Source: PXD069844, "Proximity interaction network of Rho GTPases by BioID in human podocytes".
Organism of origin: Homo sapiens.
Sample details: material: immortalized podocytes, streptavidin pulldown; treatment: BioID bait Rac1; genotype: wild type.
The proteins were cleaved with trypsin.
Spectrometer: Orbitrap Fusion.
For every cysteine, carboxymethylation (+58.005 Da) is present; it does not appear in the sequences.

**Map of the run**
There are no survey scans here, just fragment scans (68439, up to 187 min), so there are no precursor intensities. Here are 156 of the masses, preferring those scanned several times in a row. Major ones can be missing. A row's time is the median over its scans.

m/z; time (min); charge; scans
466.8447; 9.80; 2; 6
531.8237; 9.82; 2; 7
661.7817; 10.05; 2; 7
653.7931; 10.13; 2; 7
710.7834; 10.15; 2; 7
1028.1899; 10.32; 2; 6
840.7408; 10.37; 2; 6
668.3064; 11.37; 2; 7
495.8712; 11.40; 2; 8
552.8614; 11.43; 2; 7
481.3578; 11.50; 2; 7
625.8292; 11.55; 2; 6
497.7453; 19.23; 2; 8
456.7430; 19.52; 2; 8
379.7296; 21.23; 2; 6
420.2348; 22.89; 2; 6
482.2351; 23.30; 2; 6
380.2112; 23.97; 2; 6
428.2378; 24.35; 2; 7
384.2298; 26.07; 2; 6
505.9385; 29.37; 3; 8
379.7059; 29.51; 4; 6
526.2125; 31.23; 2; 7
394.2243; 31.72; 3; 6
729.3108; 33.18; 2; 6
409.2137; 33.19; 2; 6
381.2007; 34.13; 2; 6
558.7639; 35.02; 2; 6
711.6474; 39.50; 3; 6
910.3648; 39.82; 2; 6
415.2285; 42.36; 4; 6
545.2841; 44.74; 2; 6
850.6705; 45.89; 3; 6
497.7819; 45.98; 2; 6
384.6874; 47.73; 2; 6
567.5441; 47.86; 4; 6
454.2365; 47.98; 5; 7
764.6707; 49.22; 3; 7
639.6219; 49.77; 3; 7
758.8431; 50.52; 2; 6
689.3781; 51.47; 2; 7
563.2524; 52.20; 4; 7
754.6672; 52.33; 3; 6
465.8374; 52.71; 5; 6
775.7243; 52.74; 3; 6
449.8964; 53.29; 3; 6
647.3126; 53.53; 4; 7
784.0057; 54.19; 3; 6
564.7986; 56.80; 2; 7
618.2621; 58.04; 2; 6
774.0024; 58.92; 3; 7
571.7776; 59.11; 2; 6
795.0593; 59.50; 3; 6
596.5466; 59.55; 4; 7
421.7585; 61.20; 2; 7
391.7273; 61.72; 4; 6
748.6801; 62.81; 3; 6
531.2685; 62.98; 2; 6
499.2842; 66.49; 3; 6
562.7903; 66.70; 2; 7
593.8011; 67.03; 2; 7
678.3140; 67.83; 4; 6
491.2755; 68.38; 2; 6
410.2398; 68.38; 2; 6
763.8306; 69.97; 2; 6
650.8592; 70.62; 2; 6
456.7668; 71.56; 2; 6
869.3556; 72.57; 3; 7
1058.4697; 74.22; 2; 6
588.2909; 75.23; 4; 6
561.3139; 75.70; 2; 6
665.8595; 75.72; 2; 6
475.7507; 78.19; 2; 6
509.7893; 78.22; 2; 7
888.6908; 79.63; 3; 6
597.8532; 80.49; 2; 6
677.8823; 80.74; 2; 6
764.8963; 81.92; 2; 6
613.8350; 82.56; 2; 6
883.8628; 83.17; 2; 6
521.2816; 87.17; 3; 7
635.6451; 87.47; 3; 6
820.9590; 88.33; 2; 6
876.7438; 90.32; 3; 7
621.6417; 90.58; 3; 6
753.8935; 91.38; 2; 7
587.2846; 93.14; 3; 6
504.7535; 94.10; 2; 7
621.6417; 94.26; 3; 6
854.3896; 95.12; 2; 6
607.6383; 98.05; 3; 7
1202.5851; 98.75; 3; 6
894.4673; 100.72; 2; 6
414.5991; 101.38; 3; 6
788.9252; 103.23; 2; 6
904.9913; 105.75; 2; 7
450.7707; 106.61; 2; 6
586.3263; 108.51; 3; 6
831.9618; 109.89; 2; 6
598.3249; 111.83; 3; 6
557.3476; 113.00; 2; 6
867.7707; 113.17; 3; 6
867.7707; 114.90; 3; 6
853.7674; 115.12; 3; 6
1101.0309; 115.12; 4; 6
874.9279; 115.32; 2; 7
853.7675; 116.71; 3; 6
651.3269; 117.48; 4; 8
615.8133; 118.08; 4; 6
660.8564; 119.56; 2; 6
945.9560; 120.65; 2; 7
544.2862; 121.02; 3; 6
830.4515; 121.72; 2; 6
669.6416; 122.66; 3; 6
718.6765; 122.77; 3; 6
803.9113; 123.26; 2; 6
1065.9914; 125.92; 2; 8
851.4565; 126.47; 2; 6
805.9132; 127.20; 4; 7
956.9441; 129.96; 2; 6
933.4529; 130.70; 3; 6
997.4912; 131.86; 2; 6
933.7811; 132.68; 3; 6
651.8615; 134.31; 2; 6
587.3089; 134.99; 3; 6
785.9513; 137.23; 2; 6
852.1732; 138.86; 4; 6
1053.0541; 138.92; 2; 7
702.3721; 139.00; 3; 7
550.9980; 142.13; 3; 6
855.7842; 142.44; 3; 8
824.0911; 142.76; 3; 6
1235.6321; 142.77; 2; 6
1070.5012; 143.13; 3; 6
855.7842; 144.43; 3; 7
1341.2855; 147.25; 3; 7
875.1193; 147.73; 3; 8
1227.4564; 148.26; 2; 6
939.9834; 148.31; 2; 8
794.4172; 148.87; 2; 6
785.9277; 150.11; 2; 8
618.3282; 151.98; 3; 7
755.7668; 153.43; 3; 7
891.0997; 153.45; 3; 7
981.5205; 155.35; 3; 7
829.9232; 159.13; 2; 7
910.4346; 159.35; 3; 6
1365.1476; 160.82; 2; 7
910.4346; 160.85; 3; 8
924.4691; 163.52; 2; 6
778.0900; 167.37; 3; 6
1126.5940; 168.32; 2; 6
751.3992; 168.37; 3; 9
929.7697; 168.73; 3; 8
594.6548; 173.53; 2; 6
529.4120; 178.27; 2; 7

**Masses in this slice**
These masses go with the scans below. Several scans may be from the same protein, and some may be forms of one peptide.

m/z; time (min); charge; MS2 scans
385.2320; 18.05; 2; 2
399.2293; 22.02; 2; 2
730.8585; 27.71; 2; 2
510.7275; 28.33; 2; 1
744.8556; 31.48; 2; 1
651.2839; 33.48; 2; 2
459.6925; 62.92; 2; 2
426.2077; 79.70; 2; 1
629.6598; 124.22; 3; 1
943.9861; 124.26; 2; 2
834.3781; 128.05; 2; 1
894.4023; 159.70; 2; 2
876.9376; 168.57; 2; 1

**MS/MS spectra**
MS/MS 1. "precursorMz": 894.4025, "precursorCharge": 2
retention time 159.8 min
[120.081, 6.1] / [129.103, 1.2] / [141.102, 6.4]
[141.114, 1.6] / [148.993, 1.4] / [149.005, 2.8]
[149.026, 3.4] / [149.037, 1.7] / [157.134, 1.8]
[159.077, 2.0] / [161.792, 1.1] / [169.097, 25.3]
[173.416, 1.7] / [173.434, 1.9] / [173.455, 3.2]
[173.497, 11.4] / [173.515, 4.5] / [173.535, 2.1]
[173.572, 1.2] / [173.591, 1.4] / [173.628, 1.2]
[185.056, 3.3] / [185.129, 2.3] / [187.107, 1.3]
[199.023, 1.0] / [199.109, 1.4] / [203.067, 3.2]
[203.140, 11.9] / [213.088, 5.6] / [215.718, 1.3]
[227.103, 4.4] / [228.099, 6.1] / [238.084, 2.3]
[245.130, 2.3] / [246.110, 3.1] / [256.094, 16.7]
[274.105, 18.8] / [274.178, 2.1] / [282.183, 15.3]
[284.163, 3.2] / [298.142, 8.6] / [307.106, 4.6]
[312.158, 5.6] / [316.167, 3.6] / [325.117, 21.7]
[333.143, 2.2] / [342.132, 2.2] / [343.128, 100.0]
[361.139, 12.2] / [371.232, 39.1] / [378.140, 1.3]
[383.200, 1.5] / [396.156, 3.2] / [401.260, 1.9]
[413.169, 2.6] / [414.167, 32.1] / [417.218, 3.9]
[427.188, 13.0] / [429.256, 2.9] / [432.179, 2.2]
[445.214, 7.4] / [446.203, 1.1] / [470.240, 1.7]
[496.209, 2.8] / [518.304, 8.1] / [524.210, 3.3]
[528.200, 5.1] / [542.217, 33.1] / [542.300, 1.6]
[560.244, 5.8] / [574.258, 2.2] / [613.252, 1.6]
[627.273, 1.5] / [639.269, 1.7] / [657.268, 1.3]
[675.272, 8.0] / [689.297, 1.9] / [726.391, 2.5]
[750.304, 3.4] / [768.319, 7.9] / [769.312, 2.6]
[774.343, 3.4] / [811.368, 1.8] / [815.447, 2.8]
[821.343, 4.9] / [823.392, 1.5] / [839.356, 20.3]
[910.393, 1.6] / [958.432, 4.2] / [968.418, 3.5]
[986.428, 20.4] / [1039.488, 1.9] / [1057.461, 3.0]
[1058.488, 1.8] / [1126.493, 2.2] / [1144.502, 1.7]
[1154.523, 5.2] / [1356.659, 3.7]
ID: [Formyl]-SSASAPDVDDPEAFPALA
Reliability: 0.40
Source protein: SERPINE1 mRNA-binding protein 1 (SERBP1, Q8NC51), if the peptide is right
Peak labels: b4-H2O+ 343.128 | y4+ 371.232 | PDVDD internal 542.217 | b5-H2O+ 414.167 | AP internal 169.097 | b3+ 274.105 | b3-H2O+ 256.094 | PAL internal 282.183 | PDVD internal 427.188 | b4+ 361.139 | y2+ 203.140 | PEA internal 298.142 | y5+ 518.304 | PEAF internal 445.214 | AP-CO internal 141.102 | Imm-F 120.081 | PDV internal 312.158 | PD internal 213.088 | PE internal 227.103 | y13+ 1356.659 | AFP internal 316.167 | b2-H2O+ 185.056 | b2+ 203.067 | a3+ 246.110 | FPAL internal 429.256 | y8+ 815.447 | DPEA internal 413.169 | y2-H2O+ 185.129 | FP internal 245.130 | a4+ 333.143 | b5+ 432.179 | DPE internal 342.132 | y3+ 274.178 | SA internal 159.077 | PDVDDP internal 639.269 | PE-CO internal 199.109

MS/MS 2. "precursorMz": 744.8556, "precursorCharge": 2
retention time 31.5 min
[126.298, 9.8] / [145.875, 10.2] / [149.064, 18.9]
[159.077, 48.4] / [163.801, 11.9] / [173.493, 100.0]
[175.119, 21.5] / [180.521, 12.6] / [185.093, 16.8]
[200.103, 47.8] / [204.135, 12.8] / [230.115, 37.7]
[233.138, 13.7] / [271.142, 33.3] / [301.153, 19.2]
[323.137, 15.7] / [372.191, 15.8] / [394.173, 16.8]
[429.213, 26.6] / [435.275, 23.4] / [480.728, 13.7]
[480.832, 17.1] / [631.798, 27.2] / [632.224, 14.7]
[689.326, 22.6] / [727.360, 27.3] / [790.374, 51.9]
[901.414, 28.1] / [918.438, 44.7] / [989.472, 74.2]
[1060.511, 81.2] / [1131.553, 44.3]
ID: SAAQAAAQTNS[Formyl]NAAGK
Reliability: 0.80
Source protein: SERPINE1 mRNA-binding protein 1 (SERBP1, Q8NC51), if the peptide is right
Peak labels: y11+ 1060.511 | y10+ 989.472 | y8+ 790.374 | b2+ 159.077 | AQ internal 200.103 | y9+ 918.438 | y12+ 1131.553 | b3+ 230.115 | AAQ internal 271.142 | y9-NH3+ 901.414 | b5+ 429.213 | y7+ 689.326 | AQT internal 301.153 | AAQT internal 372.191 | y2+ 204.135

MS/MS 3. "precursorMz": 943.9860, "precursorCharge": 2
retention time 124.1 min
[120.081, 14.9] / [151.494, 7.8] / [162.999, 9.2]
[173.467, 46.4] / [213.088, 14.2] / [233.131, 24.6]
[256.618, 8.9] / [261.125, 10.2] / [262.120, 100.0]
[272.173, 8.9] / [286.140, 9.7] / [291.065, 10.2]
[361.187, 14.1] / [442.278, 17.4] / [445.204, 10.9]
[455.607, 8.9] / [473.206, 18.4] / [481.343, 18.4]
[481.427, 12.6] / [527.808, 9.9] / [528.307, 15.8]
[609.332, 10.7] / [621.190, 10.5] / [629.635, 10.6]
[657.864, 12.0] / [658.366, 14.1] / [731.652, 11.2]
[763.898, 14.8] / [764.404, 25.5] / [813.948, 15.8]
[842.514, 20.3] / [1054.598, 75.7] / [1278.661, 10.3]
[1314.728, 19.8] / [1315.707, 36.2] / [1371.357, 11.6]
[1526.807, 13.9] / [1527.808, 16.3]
ID: FNVPDPYPDSTLVGLPR
Reliability: 0.99
Source protein: G patch domain-containing protein 1 (GPATCH1, Q9BRR8)
Peak labels: b2+ 262.120 | y10+ 1054.598 | y14++ iso1 764.404 | PY-CO internal 233.131 | y8+ 842.514 | y12+ 1314.728 | PDPY internal 473.206 | y4+ 442.278 | y14+ iso1 1527.808 | Imm-F 120.081 | y14++ 763.898 | PD internal 213.088 | b3+ 361.187 | y12++ iso1 658.366 | y14+ 1526.807 | y12++ 657.864 | y11++ 609.332 | PY internal 261.125 | y10++ 527.808 | y2+ 272.173

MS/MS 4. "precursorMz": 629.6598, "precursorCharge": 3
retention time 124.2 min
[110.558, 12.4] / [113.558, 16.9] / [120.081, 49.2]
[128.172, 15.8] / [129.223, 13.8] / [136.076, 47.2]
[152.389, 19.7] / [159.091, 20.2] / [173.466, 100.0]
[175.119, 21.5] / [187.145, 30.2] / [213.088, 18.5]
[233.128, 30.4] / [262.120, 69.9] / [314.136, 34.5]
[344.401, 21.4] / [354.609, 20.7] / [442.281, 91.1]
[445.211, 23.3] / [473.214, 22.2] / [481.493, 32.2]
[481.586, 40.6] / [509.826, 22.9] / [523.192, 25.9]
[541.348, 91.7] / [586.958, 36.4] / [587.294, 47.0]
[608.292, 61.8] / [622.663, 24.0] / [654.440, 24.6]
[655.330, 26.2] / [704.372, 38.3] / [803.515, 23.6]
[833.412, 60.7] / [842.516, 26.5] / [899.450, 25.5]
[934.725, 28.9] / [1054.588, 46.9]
The same neutral mass as scan 3, in a different charge state and at about the same time. Shared peaks include scan 3's b2+, y4+, y8+ and y10+.
ID: FNVPDPYPDSTLVGLPR
Reliability: 0.90
Source protein: G patch domain-containing protein 1 (GPATCH1, Q9BRR8)
Peak labels: y5+ 541.348 | y4+ 442.281 | b2+ 262.120 | Imm-F 120.081 | Imm-Y 136.076 | y10+ 1054.588 | y8+ 842.516 | y6+ 654.440 | y1+ 175.119

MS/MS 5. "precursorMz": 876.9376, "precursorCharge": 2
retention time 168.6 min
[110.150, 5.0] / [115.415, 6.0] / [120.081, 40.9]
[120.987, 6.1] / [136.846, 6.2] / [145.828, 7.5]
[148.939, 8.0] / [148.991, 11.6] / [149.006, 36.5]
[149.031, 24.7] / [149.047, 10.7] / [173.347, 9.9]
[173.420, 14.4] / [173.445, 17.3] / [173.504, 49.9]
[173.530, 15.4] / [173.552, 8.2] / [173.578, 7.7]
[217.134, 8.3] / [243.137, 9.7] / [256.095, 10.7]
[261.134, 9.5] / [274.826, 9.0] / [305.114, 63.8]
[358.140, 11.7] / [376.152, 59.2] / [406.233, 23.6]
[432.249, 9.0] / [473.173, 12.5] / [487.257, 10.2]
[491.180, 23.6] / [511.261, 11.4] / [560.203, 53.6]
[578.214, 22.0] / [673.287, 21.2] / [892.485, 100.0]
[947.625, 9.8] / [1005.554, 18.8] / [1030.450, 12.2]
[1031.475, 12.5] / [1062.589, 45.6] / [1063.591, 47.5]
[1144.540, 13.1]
ID: [Formyl]-EFADSLGIPFLETSAK
Reliability: 0.90
Source protein: Ras-related protein Rab-1A (RAB1A, P62820) (or a close relative)
Peak labels: y8+ 892.485 | b2+ 305.114 | b3+ 376.152 | b5-H2O+ 560.203 | y10+ iso1 1063.591 | y10+ 1062.589 | Imm-F 120.081 | b4+ 491.180 | y4+ 406.233 | b5+ 578.214 | b6-H2O+ 673.287 | y9+ 1005.554 | b4-H2O+ 473.173 | b3-H2O+ 358.140 | PFLE internal 487.257 | LE internal 243.137

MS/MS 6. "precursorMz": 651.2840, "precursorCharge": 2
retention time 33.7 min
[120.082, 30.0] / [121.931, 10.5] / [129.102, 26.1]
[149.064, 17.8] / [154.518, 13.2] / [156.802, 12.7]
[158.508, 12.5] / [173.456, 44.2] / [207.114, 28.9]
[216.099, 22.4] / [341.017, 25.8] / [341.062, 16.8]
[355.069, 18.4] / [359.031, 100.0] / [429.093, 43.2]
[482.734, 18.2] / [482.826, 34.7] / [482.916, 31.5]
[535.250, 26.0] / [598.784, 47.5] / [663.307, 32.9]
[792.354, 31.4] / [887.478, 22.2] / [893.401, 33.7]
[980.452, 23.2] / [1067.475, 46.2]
ID: FSSSTEQS[Formyl]SASR
Reliability: 0.15
Lower-ranked matches: FSSSTEQSS[Formyl]ASR [0.15]; FSSSTEQSSAS[Formyl]R [0.15]
Source protein: Segment polarity protein dishevelled homolog DVL-3 (DVL3, Q92997) (or a close relative), if the peptide is right
Peak labels (top candidate): y10+ 1067.475 | y8+ 893.401 | y6+ 663.307 | y7+ 792.354 | Imm-F 120.082 | a2+ 207.114 | y5+ 535.250

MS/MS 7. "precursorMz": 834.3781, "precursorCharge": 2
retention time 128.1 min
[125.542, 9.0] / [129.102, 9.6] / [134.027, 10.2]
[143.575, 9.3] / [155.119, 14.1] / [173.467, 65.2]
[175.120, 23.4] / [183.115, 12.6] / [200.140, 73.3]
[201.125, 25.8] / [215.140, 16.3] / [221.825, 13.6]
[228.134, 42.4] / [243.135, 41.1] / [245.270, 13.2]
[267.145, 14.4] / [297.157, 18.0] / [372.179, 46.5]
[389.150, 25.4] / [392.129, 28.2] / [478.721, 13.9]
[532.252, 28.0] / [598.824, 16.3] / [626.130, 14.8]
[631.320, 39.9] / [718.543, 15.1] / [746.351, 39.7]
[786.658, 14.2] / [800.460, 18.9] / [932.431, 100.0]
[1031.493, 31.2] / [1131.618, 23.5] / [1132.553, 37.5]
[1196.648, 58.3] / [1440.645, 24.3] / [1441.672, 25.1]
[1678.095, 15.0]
ID: NICFTVWDVGGQDR
Reliability: 0.99
Source protein: ADP-ribosylation factor 4 (ARF4, P18085)
Peak labels: y8+ 932.431 | a2+ 200.140 | b2+ 228.134 | y6+ 631.320 | y7+ 746.351 | y10+ 1132.553 | y9+ 1031.493 | y5+ 532.252 | TV internal 201.125 | b3+ 389.150 | y12+ 1440.645 | y1+ 175.120 | TV-H2O internal 183.115

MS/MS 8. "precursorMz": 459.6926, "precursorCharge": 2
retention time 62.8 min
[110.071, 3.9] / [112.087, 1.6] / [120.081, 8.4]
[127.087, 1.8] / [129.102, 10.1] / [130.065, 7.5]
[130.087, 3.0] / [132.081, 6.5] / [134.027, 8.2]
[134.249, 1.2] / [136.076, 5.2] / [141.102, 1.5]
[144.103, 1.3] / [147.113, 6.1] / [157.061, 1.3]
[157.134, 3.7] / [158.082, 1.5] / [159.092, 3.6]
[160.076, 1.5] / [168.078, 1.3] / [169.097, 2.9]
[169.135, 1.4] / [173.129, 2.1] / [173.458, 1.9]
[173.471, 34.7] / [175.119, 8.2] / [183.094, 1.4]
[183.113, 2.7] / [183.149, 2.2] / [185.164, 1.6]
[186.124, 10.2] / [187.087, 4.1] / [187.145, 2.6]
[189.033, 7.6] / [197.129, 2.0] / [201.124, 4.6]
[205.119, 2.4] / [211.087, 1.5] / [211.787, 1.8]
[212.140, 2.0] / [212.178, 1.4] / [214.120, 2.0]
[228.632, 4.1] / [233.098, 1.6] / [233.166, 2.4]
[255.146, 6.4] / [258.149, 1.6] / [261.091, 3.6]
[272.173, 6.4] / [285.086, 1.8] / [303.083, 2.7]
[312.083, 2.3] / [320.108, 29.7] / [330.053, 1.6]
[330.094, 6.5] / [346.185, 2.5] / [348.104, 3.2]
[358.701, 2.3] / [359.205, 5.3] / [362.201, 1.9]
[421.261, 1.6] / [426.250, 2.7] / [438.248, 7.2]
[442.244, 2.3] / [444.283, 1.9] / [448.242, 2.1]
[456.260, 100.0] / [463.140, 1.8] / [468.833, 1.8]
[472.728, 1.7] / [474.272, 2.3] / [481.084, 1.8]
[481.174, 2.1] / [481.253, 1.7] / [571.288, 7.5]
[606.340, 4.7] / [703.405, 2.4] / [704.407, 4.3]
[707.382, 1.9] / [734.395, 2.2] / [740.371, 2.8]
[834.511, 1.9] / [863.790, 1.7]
ID: CWDPSPR
Reliability: 0.99
Source protein: Segment polarity protein dishevelled homolog DVL-3 (DVL3, Q92997)
Peak labels: y4+ 456.260 | a2+ 320.108 | a1+ 134.027 | y1+ 175.119 | y5+ 571.288 | y4-H2O+ 438.248 | b2-H2O+ 330.094 | y2-NH3+ 255.146 | y2+ 272.173 | y3+ 359.205 | y4++ 228.632 | Imm-W 159.092 | b2+ 348.104 | Imm-R-NH3 112.087

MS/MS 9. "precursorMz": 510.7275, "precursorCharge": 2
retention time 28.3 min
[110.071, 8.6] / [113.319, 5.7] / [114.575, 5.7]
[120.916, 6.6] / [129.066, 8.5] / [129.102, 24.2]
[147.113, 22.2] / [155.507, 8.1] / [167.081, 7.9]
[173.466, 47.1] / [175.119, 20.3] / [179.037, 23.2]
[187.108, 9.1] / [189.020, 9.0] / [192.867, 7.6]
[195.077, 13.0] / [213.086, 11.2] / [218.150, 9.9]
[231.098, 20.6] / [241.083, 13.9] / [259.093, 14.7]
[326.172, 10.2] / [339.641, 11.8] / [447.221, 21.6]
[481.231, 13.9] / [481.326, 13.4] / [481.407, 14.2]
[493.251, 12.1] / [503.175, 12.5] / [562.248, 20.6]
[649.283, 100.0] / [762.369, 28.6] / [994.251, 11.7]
ID: EEISDDNAK
Reliability: 0.99
Source protein: Segment polarity protein dishevelled homolog DVL-3 (DVL3, Q92997)
Peak labels: y6+ 649.283 | y7+ 762.369 | y1-H2O+ 129.102 | y1+ 147.113 | y4+ 447.221 | a2+ 231.098 | y5+ 562.248 | b2+ 259.093 | b2-H2O+ 241.083 | y2+ 218.150

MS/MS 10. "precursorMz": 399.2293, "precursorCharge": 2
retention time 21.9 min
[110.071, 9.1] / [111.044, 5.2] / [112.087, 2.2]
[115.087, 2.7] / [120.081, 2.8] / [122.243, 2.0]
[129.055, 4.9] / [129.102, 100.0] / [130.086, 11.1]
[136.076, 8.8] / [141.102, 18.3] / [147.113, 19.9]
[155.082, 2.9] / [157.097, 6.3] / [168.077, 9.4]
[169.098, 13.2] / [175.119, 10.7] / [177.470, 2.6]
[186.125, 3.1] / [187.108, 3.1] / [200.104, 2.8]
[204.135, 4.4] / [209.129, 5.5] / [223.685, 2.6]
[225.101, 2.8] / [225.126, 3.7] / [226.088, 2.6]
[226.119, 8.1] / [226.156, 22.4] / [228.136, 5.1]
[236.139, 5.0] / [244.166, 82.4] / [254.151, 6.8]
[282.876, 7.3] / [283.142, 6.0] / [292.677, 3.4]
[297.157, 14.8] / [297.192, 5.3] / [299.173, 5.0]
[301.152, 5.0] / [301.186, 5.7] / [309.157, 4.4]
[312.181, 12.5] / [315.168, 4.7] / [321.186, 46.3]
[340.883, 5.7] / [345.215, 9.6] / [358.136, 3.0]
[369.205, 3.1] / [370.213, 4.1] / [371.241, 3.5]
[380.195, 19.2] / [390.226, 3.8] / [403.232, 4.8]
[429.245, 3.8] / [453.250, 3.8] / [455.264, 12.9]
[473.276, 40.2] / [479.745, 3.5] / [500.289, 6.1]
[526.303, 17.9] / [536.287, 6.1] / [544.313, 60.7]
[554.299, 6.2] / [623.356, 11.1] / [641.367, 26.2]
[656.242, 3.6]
ID: [Formyl]-KPAGATPK
Reliability: 0.90
Source protein: Histone H1.5 (H1-5, P16401)
Peak labels: a1+ 129.102 | y2+ 244.166 | y6+ 544.313 | y7++ 321.186 | y5+ 473.276 | y7+ 641.367 | a2+ 226.156 | y1+ 147.113 | PA-CO internal 141.102 | y6-H2O+ 526.303 | PAGA internal 297.157 | PA internal 169.098 | y5-H2O+ 455.264 | y7-H2O++ 312.181 | y7-H2O+ 623.356 | y1-NH3+ 130.086 | y3+ 345.215 | PAG internal 226.119 | b2+ 254.151 | b1+ 157.097 | b6+ 554.299 | b6-H2O+ 536.287 | a3+ 297.192 | y5-H2O++ 228.136 | b2-H2O+ 236.139 | AGAT internal 301.152 | b5+ 453.250 | precursor-H2O++ 390.226 | AGA internal 200.104

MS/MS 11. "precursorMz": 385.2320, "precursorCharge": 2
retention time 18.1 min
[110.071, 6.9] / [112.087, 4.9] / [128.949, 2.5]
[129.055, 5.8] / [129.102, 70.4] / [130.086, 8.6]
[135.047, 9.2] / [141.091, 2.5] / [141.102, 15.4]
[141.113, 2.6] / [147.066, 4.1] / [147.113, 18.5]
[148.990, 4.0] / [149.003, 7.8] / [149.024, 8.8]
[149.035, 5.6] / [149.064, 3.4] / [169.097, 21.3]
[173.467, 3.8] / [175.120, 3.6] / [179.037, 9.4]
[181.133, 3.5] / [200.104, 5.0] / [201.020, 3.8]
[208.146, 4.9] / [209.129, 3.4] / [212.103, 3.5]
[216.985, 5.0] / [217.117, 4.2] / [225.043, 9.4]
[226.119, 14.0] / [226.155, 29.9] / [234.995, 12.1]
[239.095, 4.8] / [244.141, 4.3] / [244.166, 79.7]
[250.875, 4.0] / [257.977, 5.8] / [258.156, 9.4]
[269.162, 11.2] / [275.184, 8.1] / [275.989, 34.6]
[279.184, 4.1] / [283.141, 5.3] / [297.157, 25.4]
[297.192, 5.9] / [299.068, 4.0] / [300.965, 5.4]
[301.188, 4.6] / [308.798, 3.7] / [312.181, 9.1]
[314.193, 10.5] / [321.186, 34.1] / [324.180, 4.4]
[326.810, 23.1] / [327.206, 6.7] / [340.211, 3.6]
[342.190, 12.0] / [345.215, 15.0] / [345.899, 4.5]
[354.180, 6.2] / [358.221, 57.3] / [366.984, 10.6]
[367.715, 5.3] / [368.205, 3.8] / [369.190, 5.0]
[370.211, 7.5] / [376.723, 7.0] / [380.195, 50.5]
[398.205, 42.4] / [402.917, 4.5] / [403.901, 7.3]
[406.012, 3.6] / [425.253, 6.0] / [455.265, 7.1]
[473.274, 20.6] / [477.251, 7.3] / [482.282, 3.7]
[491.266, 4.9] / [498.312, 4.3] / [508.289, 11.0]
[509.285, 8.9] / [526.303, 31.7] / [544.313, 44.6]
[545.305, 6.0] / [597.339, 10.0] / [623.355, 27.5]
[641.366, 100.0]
Compared with scan 10, the neutral mass is about 27.99 Da lighter. The peaks in common include that scan's y1+, y2+, y3+, y5+, y6+, y7+ and y7++. Shifted by that mass: that scan's b2+ to 226.155, b5+ to 425.253, b6+ to 526.303.
ID: KPAGATPK
Reliability: 0.99
Source protein: Histone H1.5 (H1-5, P16401)
Peak labels: y7+ 641.366 | y2+ 244.166 | y1-H2O+ 129.102 | y6+ 544.313 | PAGAT internal 398.205 | y7++ 321.186 | b6+ 526.303 | b2+ 226.155 | b7+ 623.355 | PAGA internal 297.157 | b4-NH3++ 169.097 | y5+ 473.274 | y1+ 147.113 | y3+ 345.215 | PAG internal 226.119 | b6-H2O+ 508.289 | b7++ 312.181 | y1-NH3+ 130.086 | y5-H2O+ 455.265 | precursor-NH3++ 376.723 | y3-H2O+ 327.206 | b5+ 425.253 | b3+ 297.192 | AGA internal 200.104 | b2-H2O+ 208.146 | b3-H2O+ 279.184 | b2-NH3+ 209.129

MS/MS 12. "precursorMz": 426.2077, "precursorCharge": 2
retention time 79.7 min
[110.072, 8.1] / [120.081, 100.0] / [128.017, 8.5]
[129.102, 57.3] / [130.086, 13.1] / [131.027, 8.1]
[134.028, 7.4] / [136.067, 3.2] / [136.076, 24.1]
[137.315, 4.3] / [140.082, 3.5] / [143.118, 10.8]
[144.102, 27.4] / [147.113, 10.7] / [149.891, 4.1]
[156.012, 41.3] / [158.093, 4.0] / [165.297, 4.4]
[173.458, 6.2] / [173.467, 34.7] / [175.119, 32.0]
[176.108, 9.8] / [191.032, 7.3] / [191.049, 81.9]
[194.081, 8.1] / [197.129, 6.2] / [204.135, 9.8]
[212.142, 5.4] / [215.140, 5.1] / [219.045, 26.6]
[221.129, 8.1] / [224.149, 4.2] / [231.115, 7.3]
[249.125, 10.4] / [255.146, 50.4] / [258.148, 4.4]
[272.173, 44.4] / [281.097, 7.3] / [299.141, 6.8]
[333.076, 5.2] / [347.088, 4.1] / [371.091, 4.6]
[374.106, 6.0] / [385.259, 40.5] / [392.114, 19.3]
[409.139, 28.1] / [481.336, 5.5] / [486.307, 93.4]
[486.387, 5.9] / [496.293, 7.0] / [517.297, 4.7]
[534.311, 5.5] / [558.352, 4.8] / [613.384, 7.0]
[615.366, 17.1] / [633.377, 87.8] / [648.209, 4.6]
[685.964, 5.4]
ID: GCFTLPR
Reliability: 0.99
Source protein: Segment polarity protein dishevelled homolog DVL-3 (DVL3, Q92997)
Peak labels: Imm-F 120.081 | y4+ 486.307 | y5+ 633.377 | a2+ 191.049 | y2-NH3+ 255.146 | y2+ 272.173 | y3+ 385.259 | y1+ 175.119 | b2+ 219.045 | y5-H2O+ 615.366 | FT internal 249.125 | FT-CO internal 221.129 | FT-H2O internal 231.115 | TL-H2O internal 197.129 | TL internal 215.140 | y1-NH3+ 158.093

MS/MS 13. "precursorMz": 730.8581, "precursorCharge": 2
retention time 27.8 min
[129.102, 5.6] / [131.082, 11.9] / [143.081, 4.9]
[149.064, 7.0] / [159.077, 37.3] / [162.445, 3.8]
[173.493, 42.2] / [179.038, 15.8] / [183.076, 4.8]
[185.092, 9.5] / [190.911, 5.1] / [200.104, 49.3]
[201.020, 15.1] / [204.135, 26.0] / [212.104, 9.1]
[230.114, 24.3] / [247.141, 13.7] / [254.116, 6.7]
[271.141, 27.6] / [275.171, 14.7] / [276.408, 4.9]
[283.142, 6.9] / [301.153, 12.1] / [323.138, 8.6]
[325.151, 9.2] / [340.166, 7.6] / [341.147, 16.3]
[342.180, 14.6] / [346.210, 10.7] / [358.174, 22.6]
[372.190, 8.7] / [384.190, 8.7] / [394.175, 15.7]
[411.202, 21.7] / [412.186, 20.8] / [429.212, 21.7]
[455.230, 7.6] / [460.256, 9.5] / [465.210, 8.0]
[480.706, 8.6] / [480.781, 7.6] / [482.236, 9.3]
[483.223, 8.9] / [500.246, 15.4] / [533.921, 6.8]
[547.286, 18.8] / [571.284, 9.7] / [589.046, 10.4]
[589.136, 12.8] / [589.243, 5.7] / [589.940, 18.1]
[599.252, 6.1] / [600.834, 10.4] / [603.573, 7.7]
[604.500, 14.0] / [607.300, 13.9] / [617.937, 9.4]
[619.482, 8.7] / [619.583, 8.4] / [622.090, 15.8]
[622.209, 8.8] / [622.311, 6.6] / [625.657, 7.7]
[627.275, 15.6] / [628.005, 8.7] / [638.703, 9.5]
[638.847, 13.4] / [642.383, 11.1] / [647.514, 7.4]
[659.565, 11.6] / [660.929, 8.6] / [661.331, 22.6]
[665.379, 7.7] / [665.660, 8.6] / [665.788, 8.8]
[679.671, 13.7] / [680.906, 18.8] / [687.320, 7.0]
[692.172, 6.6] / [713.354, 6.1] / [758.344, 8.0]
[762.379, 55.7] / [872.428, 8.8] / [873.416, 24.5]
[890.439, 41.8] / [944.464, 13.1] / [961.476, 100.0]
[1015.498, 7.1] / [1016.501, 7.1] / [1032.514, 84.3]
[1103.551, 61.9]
ID: SAAQAAAQTNSNAAGK
Reliability: 0.99
Source protein: SERPINE1 mRNA-binding protein 1 (SERBP1, Q8NC51)
Peak labels: y10+ 961.476 | y11+ 1032.514 | y12+ 1103.551 | y8+ 762.379 | AQ internal 200.104 | y9+ 890.439 | b2+ 159.077 | AAQ internal 271.141 | y2+ 204.135 | y9-NH3+ 873.416 | b3+ 230.114 | b4+ 358.174 | y7+ 661.331 | b5-H2O+ 411.202 | b5+ 429.212 | b5-NH3+ 412.186 | y6+ 547.286 | b4-NH3+ 341.147 | b6+ 500.246 | y3+ 275.171 | AAQA internal 342.180 | y13-H2O++ 607.300 | AQT internal 301.153 | a2+ 131.082 | y4+ 346.210 | b7+ 571.284 | y5+ 460.256 | b6-H2O+ 482.236 | b3-H2O+ 212.104 | b6-NH3+ 483.223 | y9-H2O+ 872.428 | AAQT internal 372.190 | b4-H2O+ 340.166 | y11-NH3+ iso1 1016.501 | y11-NH3+ 1015.498 | AQT-H2O internal 283.142 | y1-H2O+ 129.102 | AA internal 143.081

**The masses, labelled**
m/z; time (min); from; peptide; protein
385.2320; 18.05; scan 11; KPAGATPK; H1-5
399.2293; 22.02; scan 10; [Formyl]-KPAGATPK; H1-5
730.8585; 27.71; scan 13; SAAQAAAQTNSNAAGK; SERBP1
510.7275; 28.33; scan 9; EEISDDNAK; DVL3
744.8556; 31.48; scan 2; SAAQAAAQTNS[Formyl]NAAGK (uncertain); SERBP1, if the peptide is right
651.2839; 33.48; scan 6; FSSSTEQS[Formyl]SASR (only a guess); DVL3 (or a close relative), if the peptide is right
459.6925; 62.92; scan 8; CWDPSPR; DVL3
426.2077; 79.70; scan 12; GCFTLPR; DVL3
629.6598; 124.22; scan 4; FNVPDPYPDSTLVGLPR; GPATCH1
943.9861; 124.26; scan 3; FNVPDPYPDSTLVGLPR; GPATCH1
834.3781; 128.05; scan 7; NICFTVWDVGGQDR; ARF4
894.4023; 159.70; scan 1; [Formyl]-SSASAPDVDDPEAFPALA (only a guess); SERBP1, if the peptide is right
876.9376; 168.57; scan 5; [Formyl]-EFADSLGIPFLETSAK; RAB1A (or a close relative)

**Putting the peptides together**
- Scans 8, 9 and 12: 3 peptides of Segment polarity protein dishevelled homolog DVL-3 (DVL3, Q92997). These scans cover residues 58-66 and 336-349 of its 716 residues. Scan 6 may belong here too.